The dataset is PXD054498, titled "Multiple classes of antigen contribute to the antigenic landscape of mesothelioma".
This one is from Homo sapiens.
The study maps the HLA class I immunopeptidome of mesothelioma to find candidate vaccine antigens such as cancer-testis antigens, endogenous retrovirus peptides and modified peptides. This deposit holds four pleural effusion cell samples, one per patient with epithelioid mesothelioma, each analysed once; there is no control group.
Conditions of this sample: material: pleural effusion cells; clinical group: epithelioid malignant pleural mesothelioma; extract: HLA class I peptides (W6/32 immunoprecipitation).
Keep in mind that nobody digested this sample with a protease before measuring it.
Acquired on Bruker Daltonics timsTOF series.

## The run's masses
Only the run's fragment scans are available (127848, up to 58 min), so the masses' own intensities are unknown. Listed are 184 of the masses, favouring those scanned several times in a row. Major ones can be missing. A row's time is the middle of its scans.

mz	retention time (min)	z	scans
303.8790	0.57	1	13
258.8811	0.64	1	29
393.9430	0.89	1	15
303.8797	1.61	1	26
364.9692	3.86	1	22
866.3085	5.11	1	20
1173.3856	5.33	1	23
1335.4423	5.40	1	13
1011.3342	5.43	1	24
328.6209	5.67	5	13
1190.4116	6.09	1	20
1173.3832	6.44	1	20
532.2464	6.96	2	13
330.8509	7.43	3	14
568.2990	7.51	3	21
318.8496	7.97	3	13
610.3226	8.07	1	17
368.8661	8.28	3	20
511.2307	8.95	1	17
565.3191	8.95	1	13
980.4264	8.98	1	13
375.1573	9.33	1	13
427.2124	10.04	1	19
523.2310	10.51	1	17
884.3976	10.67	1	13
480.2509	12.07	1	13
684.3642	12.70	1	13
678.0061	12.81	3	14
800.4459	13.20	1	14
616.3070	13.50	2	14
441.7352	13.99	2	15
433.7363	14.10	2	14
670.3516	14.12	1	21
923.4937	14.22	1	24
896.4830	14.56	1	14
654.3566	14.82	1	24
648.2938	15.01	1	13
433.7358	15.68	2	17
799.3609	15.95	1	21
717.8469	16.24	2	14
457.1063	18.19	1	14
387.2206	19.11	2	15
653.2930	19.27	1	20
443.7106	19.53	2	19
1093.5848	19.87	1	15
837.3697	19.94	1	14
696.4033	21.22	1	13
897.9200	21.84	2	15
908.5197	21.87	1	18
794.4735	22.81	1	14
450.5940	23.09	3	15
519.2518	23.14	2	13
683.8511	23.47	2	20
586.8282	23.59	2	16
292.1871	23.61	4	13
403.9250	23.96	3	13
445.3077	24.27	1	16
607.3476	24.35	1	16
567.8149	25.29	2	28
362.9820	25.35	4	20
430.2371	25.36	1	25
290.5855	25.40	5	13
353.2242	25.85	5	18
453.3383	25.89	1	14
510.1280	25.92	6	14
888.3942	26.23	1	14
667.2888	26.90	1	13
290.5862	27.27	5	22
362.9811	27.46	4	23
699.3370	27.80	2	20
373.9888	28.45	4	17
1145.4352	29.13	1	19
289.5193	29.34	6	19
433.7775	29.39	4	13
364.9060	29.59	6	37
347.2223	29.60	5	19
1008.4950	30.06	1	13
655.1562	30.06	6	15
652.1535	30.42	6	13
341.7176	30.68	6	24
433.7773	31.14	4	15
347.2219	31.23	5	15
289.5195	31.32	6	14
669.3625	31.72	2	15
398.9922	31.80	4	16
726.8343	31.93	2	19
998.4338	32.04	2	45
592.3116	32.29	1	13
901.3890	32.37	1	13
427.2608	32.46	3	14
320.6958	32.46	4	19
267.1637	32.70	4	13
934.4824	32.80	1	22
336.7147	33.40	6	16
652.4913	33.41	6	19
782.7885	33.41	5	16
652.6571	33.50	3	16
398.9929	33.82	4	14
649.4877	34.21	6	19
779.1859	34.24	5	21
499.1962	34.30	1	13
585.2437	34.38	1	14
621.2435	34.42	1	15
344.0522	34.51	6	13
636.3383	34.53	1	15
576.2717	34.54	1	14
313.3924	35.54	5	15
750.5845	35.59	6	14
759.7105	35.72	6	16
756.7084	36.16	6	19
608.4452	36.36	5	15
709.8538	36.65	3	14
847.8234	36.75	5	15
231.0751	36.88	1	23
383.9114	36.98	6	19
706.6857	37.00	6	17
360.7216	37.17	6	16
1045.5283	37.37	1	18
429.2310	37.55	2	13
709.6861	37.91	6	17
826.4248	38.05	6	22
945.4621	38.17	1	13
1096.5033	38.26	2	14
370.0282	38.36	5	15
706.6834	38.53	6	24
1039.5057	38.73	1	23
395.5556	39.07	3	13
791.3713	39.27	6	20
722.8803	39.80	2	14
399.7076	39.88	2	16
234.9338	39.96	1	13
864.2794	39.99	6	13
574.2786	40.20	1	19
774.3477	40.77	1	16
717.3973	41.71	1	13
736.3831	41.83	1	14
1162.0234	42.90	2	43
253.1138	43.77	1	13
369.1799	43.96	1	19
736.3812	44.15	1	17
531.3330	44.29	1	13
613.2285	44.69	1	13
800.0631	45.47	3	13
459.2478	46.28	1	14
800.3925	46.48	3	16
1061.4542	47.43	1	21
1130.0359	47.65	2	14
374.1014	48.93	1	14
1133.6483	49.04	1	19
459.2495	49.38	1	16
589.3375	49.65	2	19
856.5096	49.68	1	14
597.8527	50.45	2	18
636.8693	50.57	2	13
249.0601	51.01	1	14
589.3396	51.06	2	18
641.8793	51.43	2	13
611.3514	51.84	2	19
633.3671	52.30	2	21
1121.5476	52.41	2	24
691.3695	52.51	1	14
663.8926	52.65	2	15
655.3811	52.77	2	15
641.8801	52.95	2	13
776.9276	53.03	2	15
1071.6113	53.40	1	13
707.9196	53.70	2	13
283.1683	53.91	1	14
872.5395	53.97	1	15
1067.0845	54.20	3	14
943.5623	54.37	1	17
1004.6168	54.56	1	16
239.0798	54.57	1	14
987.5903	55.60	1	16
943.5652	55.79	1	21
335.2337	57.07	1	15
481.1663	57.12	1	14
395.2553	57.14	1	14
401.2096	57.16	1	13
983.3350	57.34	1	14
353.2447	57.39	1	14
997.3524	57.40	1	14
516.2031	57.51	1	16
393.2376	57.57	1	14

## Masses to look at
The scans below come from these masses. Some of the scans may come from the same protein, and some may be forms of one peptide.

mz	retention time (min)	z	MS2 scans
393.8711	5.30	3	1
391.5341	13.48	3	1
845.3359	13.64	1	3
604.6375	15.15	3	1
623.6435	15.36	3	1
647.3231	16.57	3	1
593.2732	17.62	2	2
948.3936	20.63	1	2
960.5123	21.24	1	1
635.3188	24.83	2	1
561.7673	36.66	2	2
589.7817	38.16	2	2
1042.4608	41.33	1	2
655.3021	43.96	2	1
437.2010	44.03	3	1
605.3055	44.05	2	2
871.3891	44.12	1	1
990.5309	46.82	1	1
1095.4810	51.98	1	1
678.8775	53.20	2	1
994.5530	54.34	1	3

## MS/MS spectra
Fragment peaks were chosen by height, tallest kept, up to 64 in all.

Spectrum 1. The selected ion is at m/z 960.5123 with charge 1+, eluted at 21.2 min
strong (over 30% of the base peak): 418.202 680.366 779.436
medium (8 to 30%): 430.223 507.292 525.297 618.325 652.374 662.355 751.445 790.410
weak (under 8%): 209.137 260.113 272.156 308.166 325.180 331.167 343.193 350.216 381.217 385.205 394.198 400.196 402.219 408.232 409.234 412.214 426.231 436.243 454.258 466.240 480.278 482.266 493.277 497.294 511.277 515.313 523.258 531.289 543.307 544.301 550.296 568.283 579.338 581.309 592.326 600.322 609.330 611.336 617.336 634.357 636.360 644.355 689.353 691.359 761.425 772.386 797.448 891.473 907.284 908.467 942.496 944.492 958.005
Putative peptide: AVTASIHVY (near certain, 99%)
Explained peaks: b7 at 680.37; b8 at 779.44; y3 at 418.20; y5 at 618.33; b6-H2O at 525.30; a7 at 652.37; a8 at 751.45; y7 at 790.41; b5 at 430.22; b7-H2O at 662.36; precursor-H2O at 942.50; b5-H2O at 412.21; y4 at 531.29; b8-H2O at 761.43; a6 at 515.31; b6 at 543.31; b4 at 343.19; y6 at 689.35; internal IHV at 350.22; b4-H2O at 325.18; y3-H2O at 400.20; y7-H2O at 772.39; b3 at 272.16

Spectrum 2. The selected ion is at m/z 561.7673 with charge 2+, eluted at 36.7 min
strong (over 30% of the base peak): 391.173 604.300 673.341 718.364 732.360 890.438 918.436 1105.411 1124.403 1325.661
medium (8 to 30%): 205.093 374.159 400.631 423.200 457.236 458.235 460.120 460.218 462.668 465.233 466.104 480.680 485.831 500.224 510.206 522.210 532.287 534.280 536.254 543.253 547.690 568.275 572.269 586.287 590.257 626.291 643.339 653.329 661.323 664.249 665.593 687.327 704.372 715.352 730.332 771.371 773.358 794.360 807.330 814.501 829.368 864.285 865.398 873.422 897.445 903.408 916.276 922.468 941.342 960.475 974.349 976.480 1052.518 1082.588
Putative peptide: AEKFQGAWW (near certain, 99%)
Explained peaks: b8 at 918.44; b7 at 732.36; y2 at 391.17; a8 at 890.44; b5 at 604.30; b4-H2O at 458.24; b6 at 661.32; a7 at 704.37; b5-H2O at 586.29; y6 at 794.36; y1 at 205.09

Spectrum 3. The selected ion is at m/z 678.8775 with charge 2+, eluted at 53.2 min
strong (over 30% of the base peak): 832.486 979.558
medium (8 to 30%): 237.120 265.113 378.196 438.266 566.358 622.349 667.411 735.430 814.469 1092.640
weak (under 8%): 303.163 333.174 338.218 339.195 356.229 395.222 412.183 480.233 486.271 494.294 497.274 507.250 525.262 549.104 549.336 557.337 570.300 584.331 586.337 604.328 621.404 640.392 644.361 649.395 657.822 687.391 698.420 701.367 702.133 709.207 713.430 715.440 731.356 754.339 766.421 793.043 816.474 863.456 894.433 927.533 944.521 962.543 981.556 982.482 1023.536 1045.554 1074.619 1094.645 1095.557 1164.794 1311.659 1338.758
Putative peptide: TYLFPIQVKTF (near certain, 99%)
Explained peaks: y7 at 832.49; y8 at 979.56; y9 at 1092.64; b2 at 265.11; b3 at 378.20; internal PIQVKT at 667.41; y5 at 622.35; a2 at 237.12; internal PIQVK at 566.36; internal PIQV at 438.27; b6 at 735.43; y7-H2O at 814.47; a4 at 497.27; b4 at 525.26; internal FPIQ at 486.27; y4 at 494.29; y3 at 395.22; internal PIQ at 339.20; b5-H2O at 604.33; b8 at 962.54; b7 at 863.46; y9-H2O at 1074.62; y5-NH3++ at 303.16; b4-H2O at 507.25; b8-H2O at 944.52; internal QVK at 356.23

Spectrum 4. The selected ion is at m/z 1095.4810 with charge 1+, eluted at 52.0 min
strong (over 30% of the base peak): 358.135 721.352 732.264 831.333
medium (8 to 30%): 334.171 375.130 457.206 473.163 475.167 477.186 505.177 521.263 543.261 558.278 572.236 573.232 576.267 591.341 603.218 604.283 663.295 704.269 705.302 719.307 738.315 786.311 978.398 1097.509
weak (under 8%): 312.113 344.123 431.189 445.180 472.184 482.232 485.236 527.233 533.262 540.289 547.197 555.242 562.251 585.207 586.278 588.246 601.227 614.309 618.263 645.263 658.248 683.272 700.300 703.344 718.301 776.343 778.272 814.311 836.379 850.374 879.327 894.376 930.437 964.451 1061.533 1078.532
Putative peptide: MQDPMEVFV (near certain, 99%)
Explained peaks: b7 at 831.33; b6 at 732.26; y6 at 721.35; internal PME at 358.14; internal PMEV at 457.21; internal PMEVF at 604.28; b8 at 978.40; internal DPME at 473.16; b5 at 603.22; b3 at 375.13; a6 at 704.27; internal DPM at 344.12; b5-H2O at 585.21; y7 at 836.38; y6-H2O at 703.34; b4 at 472.18; b7-NH3 at 814.31

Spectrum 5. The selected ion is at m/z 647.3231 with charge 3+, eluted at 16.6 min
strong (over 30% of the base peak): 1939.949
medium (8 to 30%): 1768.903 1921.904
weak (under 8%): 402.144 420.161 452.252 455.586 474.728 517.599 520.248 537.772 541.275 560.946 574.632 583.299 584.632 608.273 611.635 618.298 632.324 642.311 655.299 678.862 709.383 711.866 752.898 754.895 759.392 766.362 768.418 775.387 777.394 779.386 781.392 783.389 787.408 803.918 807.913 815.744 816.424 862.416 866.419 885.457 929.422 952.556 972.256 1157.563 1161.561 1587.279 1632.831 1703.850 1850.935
Putative peptide: GNHQFAKYKSFKVADEA (near certain, 99%)
Explained peaks: precursor at 1939.95; y15 at 1768.90; y8 at 866.42; y6 at 632.32; b16 at 1850.94; b10 at 1161.56; b6 at 655.30; b14++ at 803.92; b15-H2O at 1703.85; b13++ at 768.42; b9++ at 537.77; y7 at 779.39; y14++ at 816.42; b4-NH3 at 420.16; b7 at 783.39; b13-H2O++ at 759.39; y12++ at 678.86; y14-NH3++ at 807.91; y10 at 1157.56; b8-NH3 at 929.42; b7-NH3 at 766.36

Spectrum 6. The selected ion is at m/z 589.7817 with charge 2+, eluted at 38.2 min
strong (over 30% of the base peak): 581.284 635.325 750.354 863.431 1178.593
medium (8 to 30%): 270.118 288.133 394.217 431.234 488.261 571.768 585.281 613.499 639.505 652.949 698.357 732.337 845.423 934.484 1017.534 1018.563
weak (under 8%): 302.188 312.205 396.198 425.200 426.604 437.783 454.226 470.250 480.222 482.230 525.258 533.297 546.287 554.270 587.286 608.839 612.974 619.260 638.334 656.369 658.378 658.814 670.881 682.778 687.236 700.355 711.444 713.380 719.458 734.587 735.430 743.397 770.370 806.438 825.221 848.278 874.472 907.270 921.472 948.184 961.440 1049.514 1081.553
Putative peptide: EWLDFGHKF (near certain, 99%)
Explained peaks: y7 at 863.43; y6 at 750.35; y5 at 635.33; y4 at 488.26; a2 at 288.13; y7-H2O at 845.42; y6-H2O at 732.34; y3 at 431.23; y4-H2O at 470.25; y8 at 1049.51; y8++ at 525.26

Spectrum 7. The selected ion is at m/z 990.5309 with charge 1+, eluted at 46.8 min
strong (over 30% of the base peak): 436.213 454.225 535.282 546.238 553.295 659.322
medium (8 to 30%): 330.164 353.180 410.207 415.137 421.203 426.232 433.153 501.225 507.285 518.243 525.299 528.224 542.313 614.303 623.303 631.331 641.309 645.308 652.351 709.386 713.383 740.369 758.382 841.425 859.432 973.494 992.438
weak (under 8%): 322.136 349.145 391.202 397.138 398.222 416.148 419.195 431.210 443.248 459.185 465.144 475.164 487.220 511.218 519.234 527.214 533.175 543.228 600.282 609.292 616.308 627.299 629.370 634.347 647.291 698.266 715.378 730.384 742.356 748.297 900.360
Putative peptide: SESELLVTI (very likely, 95%)
Explained peaks: b6 at 659.32; b5 at 546.24; b6-H2O at 641.31; b5-H2O at 528.22; b7 at 758.38; a6 at 631.33; a5 at 518.24; b8-H2O at 841.43; internal SEL at 330.16; b8 at 859.43; b7-H2O at 740.37; b4-H2O at 415.14; b4 at 433.15; precursor-NH3 at 973.49; internal SELL at 443.25; a7 at 730.38

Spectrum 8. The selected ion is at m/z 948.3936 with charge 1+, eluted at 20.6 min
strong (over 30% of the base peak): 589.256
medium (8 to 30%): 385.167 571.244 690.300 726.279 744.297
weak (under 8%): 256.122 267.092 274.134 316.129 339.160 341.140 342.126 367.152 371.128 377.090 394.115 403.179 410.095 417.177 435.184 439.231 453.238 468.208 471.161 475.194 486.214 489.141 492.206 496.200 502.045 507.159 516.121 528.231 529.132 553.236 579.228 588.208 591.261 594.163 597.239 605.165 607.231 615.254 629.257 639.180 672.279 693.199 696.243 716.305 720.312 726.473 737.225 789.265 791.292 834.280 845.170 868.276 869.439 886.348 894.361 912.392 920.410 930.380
Putative peptide: EETPGTEW (near certain, 99%)
Explained peaks: y5 at 589.26; y6 at 690.30; b7 at 744.30; y5-H2O at 571.24; b7-H2O at 726.28; internal ETPG at 385.17; b6-H2O at 597.24; precursor-H2O at 930.38; b6 at 615.25; b5-H2O at 496.20; internal TPG at 256.12; a7 at 716.31; y3-H2O at 417.18; y4 at 492.21; y3 at 435.18; y2-H2O at 316.13

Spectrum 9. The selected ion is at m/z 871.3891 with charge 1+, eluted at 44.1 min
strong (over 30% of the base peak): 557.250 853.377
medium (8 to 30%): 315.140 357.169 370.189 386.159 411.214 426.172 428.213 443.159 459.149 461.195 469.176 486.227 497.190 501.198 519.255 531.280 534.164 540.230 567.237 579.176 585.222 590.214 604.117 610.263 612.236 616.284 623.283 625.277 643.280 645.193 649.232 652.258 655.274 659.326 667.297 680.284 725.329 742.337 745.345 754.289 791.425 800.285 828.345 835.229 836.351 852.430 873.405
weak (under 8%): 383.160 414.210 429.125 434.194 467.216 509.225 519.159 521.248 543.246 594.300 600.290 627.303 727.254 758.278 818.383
Putative peptide: DPAPGAGGMV (very likely, 85%); another sequence or form (long shot, 15%)
Explained peaks: precursor-H2O at 853.38; b8 at 623.28; y8 at 659.33; b9 at 754.29; b6 at 509.23; y5 at 434.19

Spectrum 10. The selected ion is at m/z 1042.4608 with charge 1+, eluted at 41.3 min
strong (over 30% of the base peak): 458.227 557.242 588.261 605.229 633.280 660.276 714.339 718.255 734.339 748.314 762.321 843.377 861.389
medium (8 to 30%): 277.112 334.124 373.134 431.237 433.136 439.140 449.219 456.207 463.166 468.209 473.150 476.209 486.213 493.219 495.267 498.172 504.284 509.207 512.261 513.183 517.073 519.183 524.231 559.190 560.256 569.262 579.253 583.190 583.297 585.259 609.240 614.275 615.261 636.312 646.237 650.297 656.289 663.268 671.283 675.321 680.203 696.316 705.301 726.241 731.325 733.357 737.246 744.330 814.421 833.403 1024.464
Putative peptide: GEGEIFEVY (near certain, 99%)
Explained peaks: b8 at 861.39; b7 at 762.32; b6 at 633.28; b8-H2O at 843.38; b5 at 486.21; a8 at 833.40; b4 at 373.13

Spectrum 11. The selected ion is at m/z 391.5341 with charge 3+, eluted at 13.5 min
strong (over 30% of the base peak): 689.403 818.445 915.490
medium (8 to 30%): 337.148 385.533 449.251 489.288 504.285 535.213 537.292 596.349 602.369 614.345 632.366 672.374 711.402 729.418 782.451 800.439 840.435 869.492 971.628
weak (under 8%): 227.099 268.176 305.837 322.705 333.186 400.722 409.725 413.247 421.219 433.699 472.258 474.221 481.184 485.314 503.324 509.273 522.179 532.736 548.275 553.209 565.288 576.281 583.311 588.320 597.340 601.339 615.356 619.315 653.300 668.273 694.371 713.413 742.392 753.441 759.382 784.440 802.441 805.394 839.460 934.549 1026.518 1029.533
Putative peptide: QEPESIRKW (near certain, 99%)
Explained peaks: y5 at 689.40; y6 at 818.45; y7 at 915.49; internal PESIRK at 711.40; y3 at 489.29; y4 at 602.37; precursor-H2O+++ at 385.53; y5-NH3 at 672.37; y6-H2O at 800.44; y7-H2O++ at 449.25; b3-H2O at 337.15; y8-H2O at 1026.52; internal SIRK at 485.31; y7+++ at 305.84; internal PESIR at 583.31; y6-H2O++ at 400.72; b5-H2O at 553.21; y3-NH3 at 472.26; y6++ at 409.73; y2 at 333.19; internal EP at 227.10

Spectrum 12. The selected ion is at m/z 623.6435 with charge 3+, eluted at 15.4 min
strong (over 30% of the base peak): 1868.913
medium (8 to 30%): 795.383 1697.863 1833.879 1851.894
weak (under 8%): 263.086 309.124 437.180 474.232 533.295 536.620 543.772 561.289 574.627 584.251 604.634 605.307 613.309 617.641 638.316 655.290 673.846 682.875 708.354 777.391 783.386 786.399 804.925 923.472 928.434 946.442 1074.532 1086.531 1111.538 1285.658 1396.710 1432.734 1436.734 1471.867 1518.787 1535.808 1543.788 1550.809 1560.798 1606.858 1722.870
Compared with scan 5, this peptide measures about 71.04 Da lighter. The peaks in common include that scan's b6 and b7. Moved by the same mass: that scan's y6 to 561.29 (y5 here), y7 to 708.35 (y6 here), y8 to 795.38 (y7 here), y10 to 1086.53 (y9 here), y15 to 1697.86 (y14 here).
Putative peptide: GNHQFAKYKSFKVADE (near certain, 99%)
Explained peaks: precursor at 1868.91; y14 at 1697.86; y7 at 795.38; y8 at 923.47; y13 at 1560.80; b6 at 655.29; b9 at 1074.53; precursor-H2O+++ at 617.64; b13 at 1535.81; y13-NH3 at 1543.79; y7-H2O at 777.39; y12 at 1432.73; y6 at 708.35; b8-H2O at 928.43; b12 at 1436.73; b7 at 783.39; b13-NH3 at 1518.79; b14 at 1606.86; y11 at 1285.66; b3 at 309.12; b8 at 946.44; y5 at 561.29; y9 at 1086.53; b5 at 584.25; y15+++ at 604.63; y2 at 263.09; b4 at 437.18; y9++ at 543.77

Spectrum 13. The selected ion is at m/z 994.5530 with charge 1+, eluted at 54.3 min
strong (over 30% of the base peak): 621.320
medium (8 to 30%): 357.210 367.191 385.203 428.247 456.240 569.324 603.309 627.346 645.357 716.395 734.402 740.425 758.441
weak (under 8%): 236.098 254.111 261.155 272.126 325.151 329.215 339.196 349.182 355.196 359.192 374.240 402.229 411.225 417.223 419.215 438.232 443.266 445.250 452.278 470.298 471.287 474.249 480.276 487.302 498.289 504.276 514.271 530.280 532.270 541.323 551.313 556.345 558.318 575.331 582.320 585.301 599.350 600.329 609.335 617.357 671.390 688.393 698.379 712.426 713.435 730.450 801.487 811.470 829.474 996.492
Putative peptide: IFIPSSIAF (near certain, 99%)
Explained peaks: y6 at 621.32; internal PSSIA at 456.24; b6 at 645.36; b6-H2O at 627.35; internal IPSS at 385.20; y7 at 734.40; b7 at 758.44; y7-H2O at 716.40; b7-H2O at 740.43; y6-H2O at 603.31; internal PSS at 272.13; b8 at 829.47; b2 at 261.16; b3 at 374.24; internal PSS-H2O at 254.11; b4 at 471.29; a6 at 617.36; b8-H2O at 811.47; a8 at 801.49; b5 at 558.32; a7 at 730.45; y4-H2O at 419.22; internal SSIA at 359.19

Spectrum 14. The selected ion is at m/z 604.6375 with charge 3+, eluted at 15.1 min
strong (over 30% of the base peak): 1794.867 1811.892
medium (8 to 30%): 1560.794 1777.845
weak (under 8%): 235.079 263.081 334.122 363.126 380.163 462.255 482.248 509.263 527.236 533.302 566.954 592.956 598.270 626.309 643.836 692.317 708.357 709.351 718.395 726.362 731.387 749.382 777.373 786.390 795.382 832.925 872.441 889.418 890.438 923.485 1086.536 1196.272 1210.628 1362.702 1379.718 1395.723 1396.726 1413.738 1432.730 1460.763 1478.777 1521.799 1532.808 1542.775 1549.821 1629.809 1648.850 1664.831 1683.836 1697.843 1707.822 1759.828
Relative to scan 12, the neutral mass is about 57.02 Da lighter. The peaks in common include scan 12's y2, y6, y7, y8, y9, y12, y13 and y14. Moved by the same mass: scan 12's b4 to 380.16 (b3 here), b5 to 527.24 (b4 here), b6 to 598.27 (b5 here), b7 to 726.36 (b6 here), b8 to 889.42 (b7 here).
Putative peptide: NHQFAKYKSFKVADE (near certain, 99%)
Explained peaks: precursor at 1811.89; y13 at 1560.79; b14 at 1664.83; b13 at 1549.82; y7 at 795.38; y12 at 1432.73; y14 at 1697.84; b12 at 1478.78; y9 at 1086.54; y13-H2O at 1542.78; b4 at 527.24; b6-NH3 at 709.35; y8 at 923.49; b13-NH3 at 1532.81; b8++ at 509.26; y8++ at 462.26; b5 at 598.27; b6 at 726.36; b12-H2O at 1460.76; b11-NH3 at 1362.70; b14++ at 832.93; b11 at 1379.72; y6 at 708.36; b2-NH3 at 235.08; b7 at 889.42; b12-NH3++ at 731.39; y3 at 334.12; y7-H2O at 777.37; y2 at 263.08; b10++ at 626.31; b3 at 380.16

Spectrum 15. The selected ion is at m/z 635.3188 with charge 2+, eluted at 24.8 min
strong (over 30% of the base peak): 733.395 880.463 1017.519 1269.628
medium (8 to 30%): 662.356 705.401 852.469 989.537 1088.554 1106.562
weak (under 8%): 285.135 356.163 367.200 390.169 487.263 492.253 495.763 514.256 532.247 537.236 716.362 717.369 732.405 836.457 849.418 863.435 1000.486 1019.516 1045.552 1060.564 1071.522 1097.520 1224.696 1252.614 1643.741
Putative peptide: RTYAGLAFHAY (near certain, 99%)
Explained peaks: precursor at 1269.63; b8 at 880.46; b7 at 733.40; b9 at 1017.52; a8 at 852.47; b10 at 1088.55; b6 at 662.36; a7 at 705.40; a10 at 1060.56; y3 at 390.17; b8-NH3 at 863.44; y4 at 537.24; b5-NH3 at 532.25; b10-NH3 at 1071.52; b9-NH3 at 1000.49; internal FH at 285.14; b7-NH3 at 716.36; b7++ at 367.20; b4 at 492.25; y8 at 849.42; internal AFH at 356.16

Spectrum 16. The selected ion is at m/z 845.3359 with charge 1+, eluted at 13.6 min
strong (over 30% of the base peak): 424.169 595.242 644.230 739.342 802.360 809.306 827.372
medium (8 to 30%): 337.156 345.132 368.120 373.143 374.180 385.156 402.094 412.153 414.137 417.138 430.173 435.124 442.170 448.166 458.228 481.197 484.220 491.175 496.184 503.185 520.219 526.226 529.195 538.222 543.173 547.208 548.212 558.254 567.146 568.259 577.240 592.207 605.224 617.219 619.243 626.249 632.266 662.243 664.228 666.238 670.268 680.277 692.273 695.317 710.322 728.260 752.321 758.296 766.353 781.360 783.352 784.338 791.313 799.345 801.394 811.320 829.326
Putative peptide: SYGGGSGGGF (very likely, 90%); SYGGGFGGGS (long shot, 10%)
More than one sequence is compatible with the scan.
Explained peaks (top candidate): y8 at 595.24; y5 at 424.17; y7 at 538.22; b7-H2O at 548.21; y6 at 481.20; y4 at 337.16; b9-H2O at 662.24; y8-H2O at 577.24; y9 at 758.30; b9 at 680.28; b8-H2O at 605.22; b6-H2O at 491.18; y7-H2O at 520.22

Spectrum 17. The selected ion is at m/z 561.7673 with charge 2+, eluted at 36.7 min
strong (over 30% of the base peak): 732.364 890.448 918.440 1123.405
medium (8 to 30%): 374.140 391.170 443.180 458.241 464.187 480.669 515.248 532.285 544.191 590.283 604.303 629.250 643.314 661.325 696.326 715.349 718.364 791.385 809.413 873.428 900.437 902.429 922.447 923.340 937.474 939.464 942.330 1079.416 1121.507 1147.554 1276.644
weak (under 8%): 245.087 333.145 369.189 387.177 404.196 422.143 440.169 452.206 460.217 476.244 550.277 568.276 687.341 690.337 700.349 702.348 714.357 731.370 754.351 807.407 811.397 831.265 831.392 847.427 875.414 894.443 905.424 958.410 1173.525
The same precursor as scan 2 and at about the same time. Shared peaks include that scan's b5, b6, b7, b8 and y2.
Putative peptide: AEKFQGAWW (near certain, 99%)
Explained peaks: b8 at 918.44; b7 at 732.36; a8 at 890.45; y7 at 922.45; b5 at 604.30; y2 at 391.17; b4-H2O at 458.24; b6 at 661.33; b6-H2O at 643.31; b8-H2O at 900.44; b4 at 476.24; y7-NH3 at 905.42; b7-H2O at 714.36

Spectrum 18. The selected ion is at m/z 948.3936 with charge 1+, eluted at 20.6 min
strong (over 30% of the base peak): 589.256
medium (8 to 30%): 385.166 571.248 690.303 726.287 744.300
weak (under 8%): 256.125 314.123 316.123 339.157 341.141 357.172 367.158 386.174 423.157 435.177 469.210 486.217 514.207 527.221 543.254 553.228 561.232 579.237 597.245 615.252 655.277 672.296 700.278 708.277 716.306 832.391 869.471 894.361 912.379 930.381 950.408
Same precursor as scan 8 and at about the same time. Shared peaks include scan 8's b6, b7, y3, y5 and y6.
Putative peptide: EETPGTEW (near certain, 99%)
Explained peaks: y5 at 589.26; y6 at 690.30; internal ETPG at 385.17; b7 at 744.30; y5-H2O at 571.25; b7-H2O at 726.29; b6-H2O at 597.25; b6 at 615.25; y6-H2O at 672.30; precursor-H2O at 930.38; a5 at 486.22; b5 at 514.21; a7 at 716.31; y3 at 435.18; internal TPGT at 357.17; y2-H2O at 316.12; internal ETPG 13C at 386.17; internal TPG at 256.13

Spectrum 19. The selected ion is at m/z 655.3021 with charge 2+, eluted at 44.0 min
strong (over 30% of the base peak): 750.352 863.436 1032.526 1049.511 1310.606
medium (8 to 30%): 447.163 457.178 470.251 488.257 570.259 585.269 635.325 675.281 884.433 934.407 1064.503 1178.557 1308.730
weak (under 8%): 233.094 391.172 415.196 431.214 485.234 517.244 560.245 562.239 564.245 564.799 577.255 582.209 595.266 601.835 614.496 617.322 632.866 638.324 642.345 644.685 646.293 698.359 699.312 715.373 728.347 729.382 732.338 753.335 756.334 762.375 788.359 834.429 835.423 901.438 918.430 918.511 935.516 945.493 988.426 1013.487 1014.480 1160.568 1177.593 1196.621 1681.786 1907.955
Against scan 6, the neutral mass is about 131.04 Da heavier. The peaks in common include scan 6's y4, y5, y6, y7 and y8.
Putative peptide: MEWLDFGHKF (near certain, 99%)
Explained peaks: y8 at 1049.51; y6 at 750.35; y7 at 863.44; y5 at 635.33; y9 at 1178.56; b3 at 447.16; y4 at 488.26; b5 at 675.28; internal DFGH at 457.18; y4-H2O at 470.25; precursor-H2O++ at 646.29; y6-H2O at 732.34; b9-NH3++ at 564.25; internal WLD at 415.20; b4 at 560.25; a2 at 233.09

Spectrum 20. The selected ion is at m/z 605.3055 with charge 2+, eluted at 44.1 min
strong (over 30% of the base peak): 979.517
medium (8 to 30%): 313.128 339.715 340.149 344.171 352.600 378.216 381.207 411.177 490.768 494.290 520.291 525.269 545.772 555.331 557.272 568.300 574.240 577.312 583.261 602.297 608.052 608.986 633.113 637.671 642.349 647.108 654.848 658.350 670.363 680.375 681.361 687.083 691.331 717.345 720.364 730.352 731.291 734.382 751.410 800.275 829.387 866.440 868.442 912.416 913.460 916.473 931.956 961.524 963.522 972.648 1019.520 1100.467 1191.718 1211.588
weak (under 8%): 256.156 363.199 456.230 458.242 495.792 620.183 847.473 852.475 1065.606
Putative peptide: TELDAWLAKY (near certain, 99%)
Explained peaks: y8 at 979.52; y6 at 751.41; y7 at 866.44; y5 at 680.38; b7 at 829.39; y4 at 494.29; y9-H2O++ at 545.77; y3 at 381.21; y6-NH3 at 734.38; y8-H2O at 961.52; b3 at 344.17; y3-H2O at 363.20

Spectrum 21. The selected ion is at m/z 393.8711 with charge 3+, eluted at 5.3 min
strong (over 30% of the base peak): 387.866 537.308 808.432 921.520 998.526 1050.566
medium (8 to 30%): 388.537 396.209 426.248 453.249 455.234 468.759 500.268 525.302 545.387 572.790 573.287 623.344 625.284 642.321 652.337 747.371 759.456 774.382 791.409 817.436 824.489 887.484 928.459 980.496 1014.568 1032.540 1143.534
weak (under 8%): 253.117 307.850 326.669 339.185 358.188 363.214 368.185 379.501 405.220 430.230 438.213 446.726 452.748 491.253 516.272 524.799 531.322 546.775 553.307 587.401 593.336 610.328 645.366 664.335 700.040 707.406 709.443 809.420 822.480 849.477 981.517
Putative peptide: EELRDKRAY (near certain, 99%)
Explained peaks: y7 at 921.52; b8 at 998.53; y8 at 1050.57; precursor-H2O+++ at 387.87; y4 at 537.31; y6 at 808.43; b5-H2O at 625.28; y5 at 652.34; y8-H2O at 1032.54; y6-NH3++ at 396.21; y6-NH3 at 791.41; b8-NH3++ at 491.25; y7-NH3++ at 452.75; y5++ at 326.67; y2 at 253.12; b8-NH3 at 981.52

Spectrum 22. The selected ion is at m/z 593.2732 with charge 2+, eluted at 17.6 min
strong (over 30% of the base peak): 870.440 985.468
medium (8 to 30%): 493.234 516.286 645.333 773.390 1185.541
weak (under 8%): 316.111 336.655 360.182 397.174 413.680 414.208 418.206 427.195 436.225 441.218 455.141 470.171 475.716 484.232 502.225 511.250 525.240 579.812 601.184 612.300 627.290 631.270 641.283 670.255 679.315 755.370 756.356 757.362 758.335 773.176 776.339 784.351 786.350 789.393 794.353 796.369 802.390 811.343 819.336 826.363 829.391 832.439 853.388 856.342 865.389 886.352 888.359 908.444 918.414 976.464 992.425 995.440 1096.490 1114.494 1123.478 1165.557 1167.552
Putative peptide: AEDPQERPPF (near certain, 99%)
Explained peaks: y7 at 870.44; y8 at 985.47; y5 at 645.33; y6 at 773.39; precursor at 1185.54; y8++ at 493.23; y4 at 516.29; b7 at 826.36; y9 at 1114.49; y6-H2O at 755.37; y7-NH3++ at 427.20; y3 at 360.18; y8-H2O++ at 484.23; y9-H2O at 1096.49; y6-NH3 at 756.36; internal QER at 414.21; internal PQER at 511.25; y7-NH3 at 853.39; b6 at 670.26; b9-NH3++ at 502.23; b7++ at 413.68; b3 at 316.11

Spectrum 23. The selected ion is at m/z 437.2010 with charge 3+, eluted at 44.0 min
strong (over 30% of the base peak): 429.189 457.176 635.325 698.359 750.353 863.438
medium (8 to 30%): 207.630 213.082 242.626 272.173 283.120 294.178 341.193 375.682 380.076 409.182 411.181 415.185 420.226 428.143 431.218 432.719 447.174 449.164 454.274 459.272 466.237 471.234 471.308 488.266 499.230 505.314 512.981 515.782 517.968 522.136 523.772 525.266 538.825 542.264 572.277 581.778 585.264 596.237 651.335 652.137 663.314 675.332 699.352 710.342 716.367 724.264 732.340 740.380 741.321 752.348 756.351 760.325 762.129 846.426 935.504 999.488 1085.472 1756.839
Same neutral mass as scan 19, at another charge and at about the same time. Shared peaks include that scan's b3, y4, y5, y6 and y7.
Putative peptide: MEWLDFGHKF (near certain, 99%)
Explained peaks: y5 at 635.33; y7 at 863.44; y6 at 750.35; internal DFGH at 457.18; b3 at 447.17; precursor-H2O+++ at 431.22; y4 at 488.27; y4-NH3 at 471.23; y8++ at 525.27; y2 at 294.18; y6++ at 375.68; y6-H2O at 732.34; y7-NH3 at 846.43

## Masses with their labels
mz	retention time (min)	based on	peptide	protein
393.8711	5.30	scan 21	EELRDKRAY	KRI1
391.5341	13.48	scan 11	QEPESIRKW	CLTB
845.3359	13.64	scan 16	SYGGGSGGGF	KRT9 (or a close relative), a contaminant
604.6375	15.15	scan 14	NHQFAKYKSFKVADE	FCN1
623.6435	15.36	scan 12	GNHQFAKYKSFKVADE	FCN1
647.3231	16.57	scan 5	GNHQFAKYKSFKVADEA	FCN1
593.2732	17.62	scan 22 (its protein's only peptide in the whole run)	AEDPQERPPF	NPR1 (rests on one peptide)
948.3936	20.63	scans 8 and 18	EETPGTEW	CLTB
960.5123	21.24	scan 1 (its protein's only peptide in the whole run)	AVTASIHVY	POLD3 (rests on one peptide)
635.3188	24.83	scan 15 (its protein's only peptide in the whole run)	RTYAGLAFHAY	SLC38A10 (rests on one peptide)
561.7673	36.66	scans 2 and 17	AEKFQGAWW	FCN1
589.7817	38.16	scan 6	EWLDFGHKF	MTMR3
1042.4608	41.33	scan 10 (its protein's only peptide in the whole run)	GEGEIFEVY	IRAK3 (rests on one peptide)
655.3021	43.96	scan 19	MEWLDFGHKF	MTMR3
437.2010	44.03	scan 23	MEWLDFGHKF	MTMR3
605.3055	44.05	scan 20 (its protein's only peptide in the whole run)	TELDAWLAKY	C11orf68 (rests on one peptide)
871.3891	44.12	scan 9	DPAPGAGGMV	-
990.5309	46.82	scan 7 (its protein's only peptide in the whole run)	SESELLVTI	THUMPD3 (rests on one peptide)
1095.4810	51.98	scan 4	MQDPMEVFV	DDX39A
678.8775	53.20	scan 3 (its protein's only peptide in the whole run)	TYLFPIQVKTF	DDX50 (rests on one peptide)
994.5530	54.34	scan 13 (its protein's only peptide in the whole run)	IFIPSSIAF	HSD17B11 (rests on one peptide)

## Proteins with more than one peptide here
- Scans 2, 5, 12, 14 and 17: 4 peptides of Ficolin-1 (FCN1, O00602). These scans cover residues 213-229 and 271-279 of its 326 residues.
- Scans 6, 19 and 23: 2 peptides of Phosphatidylinositol-3,5-bisphosphate 3-phosphatase MTMR3 (MTMR3, Q13615). These scans cover residues 447-456 of its 1198 residues.
- Scans 8, 11 and 18: 2 peptides of Clathrin light chain B (CLTB, P09497). These scans cover residues 98-106 and 185-192 of its 229 residues.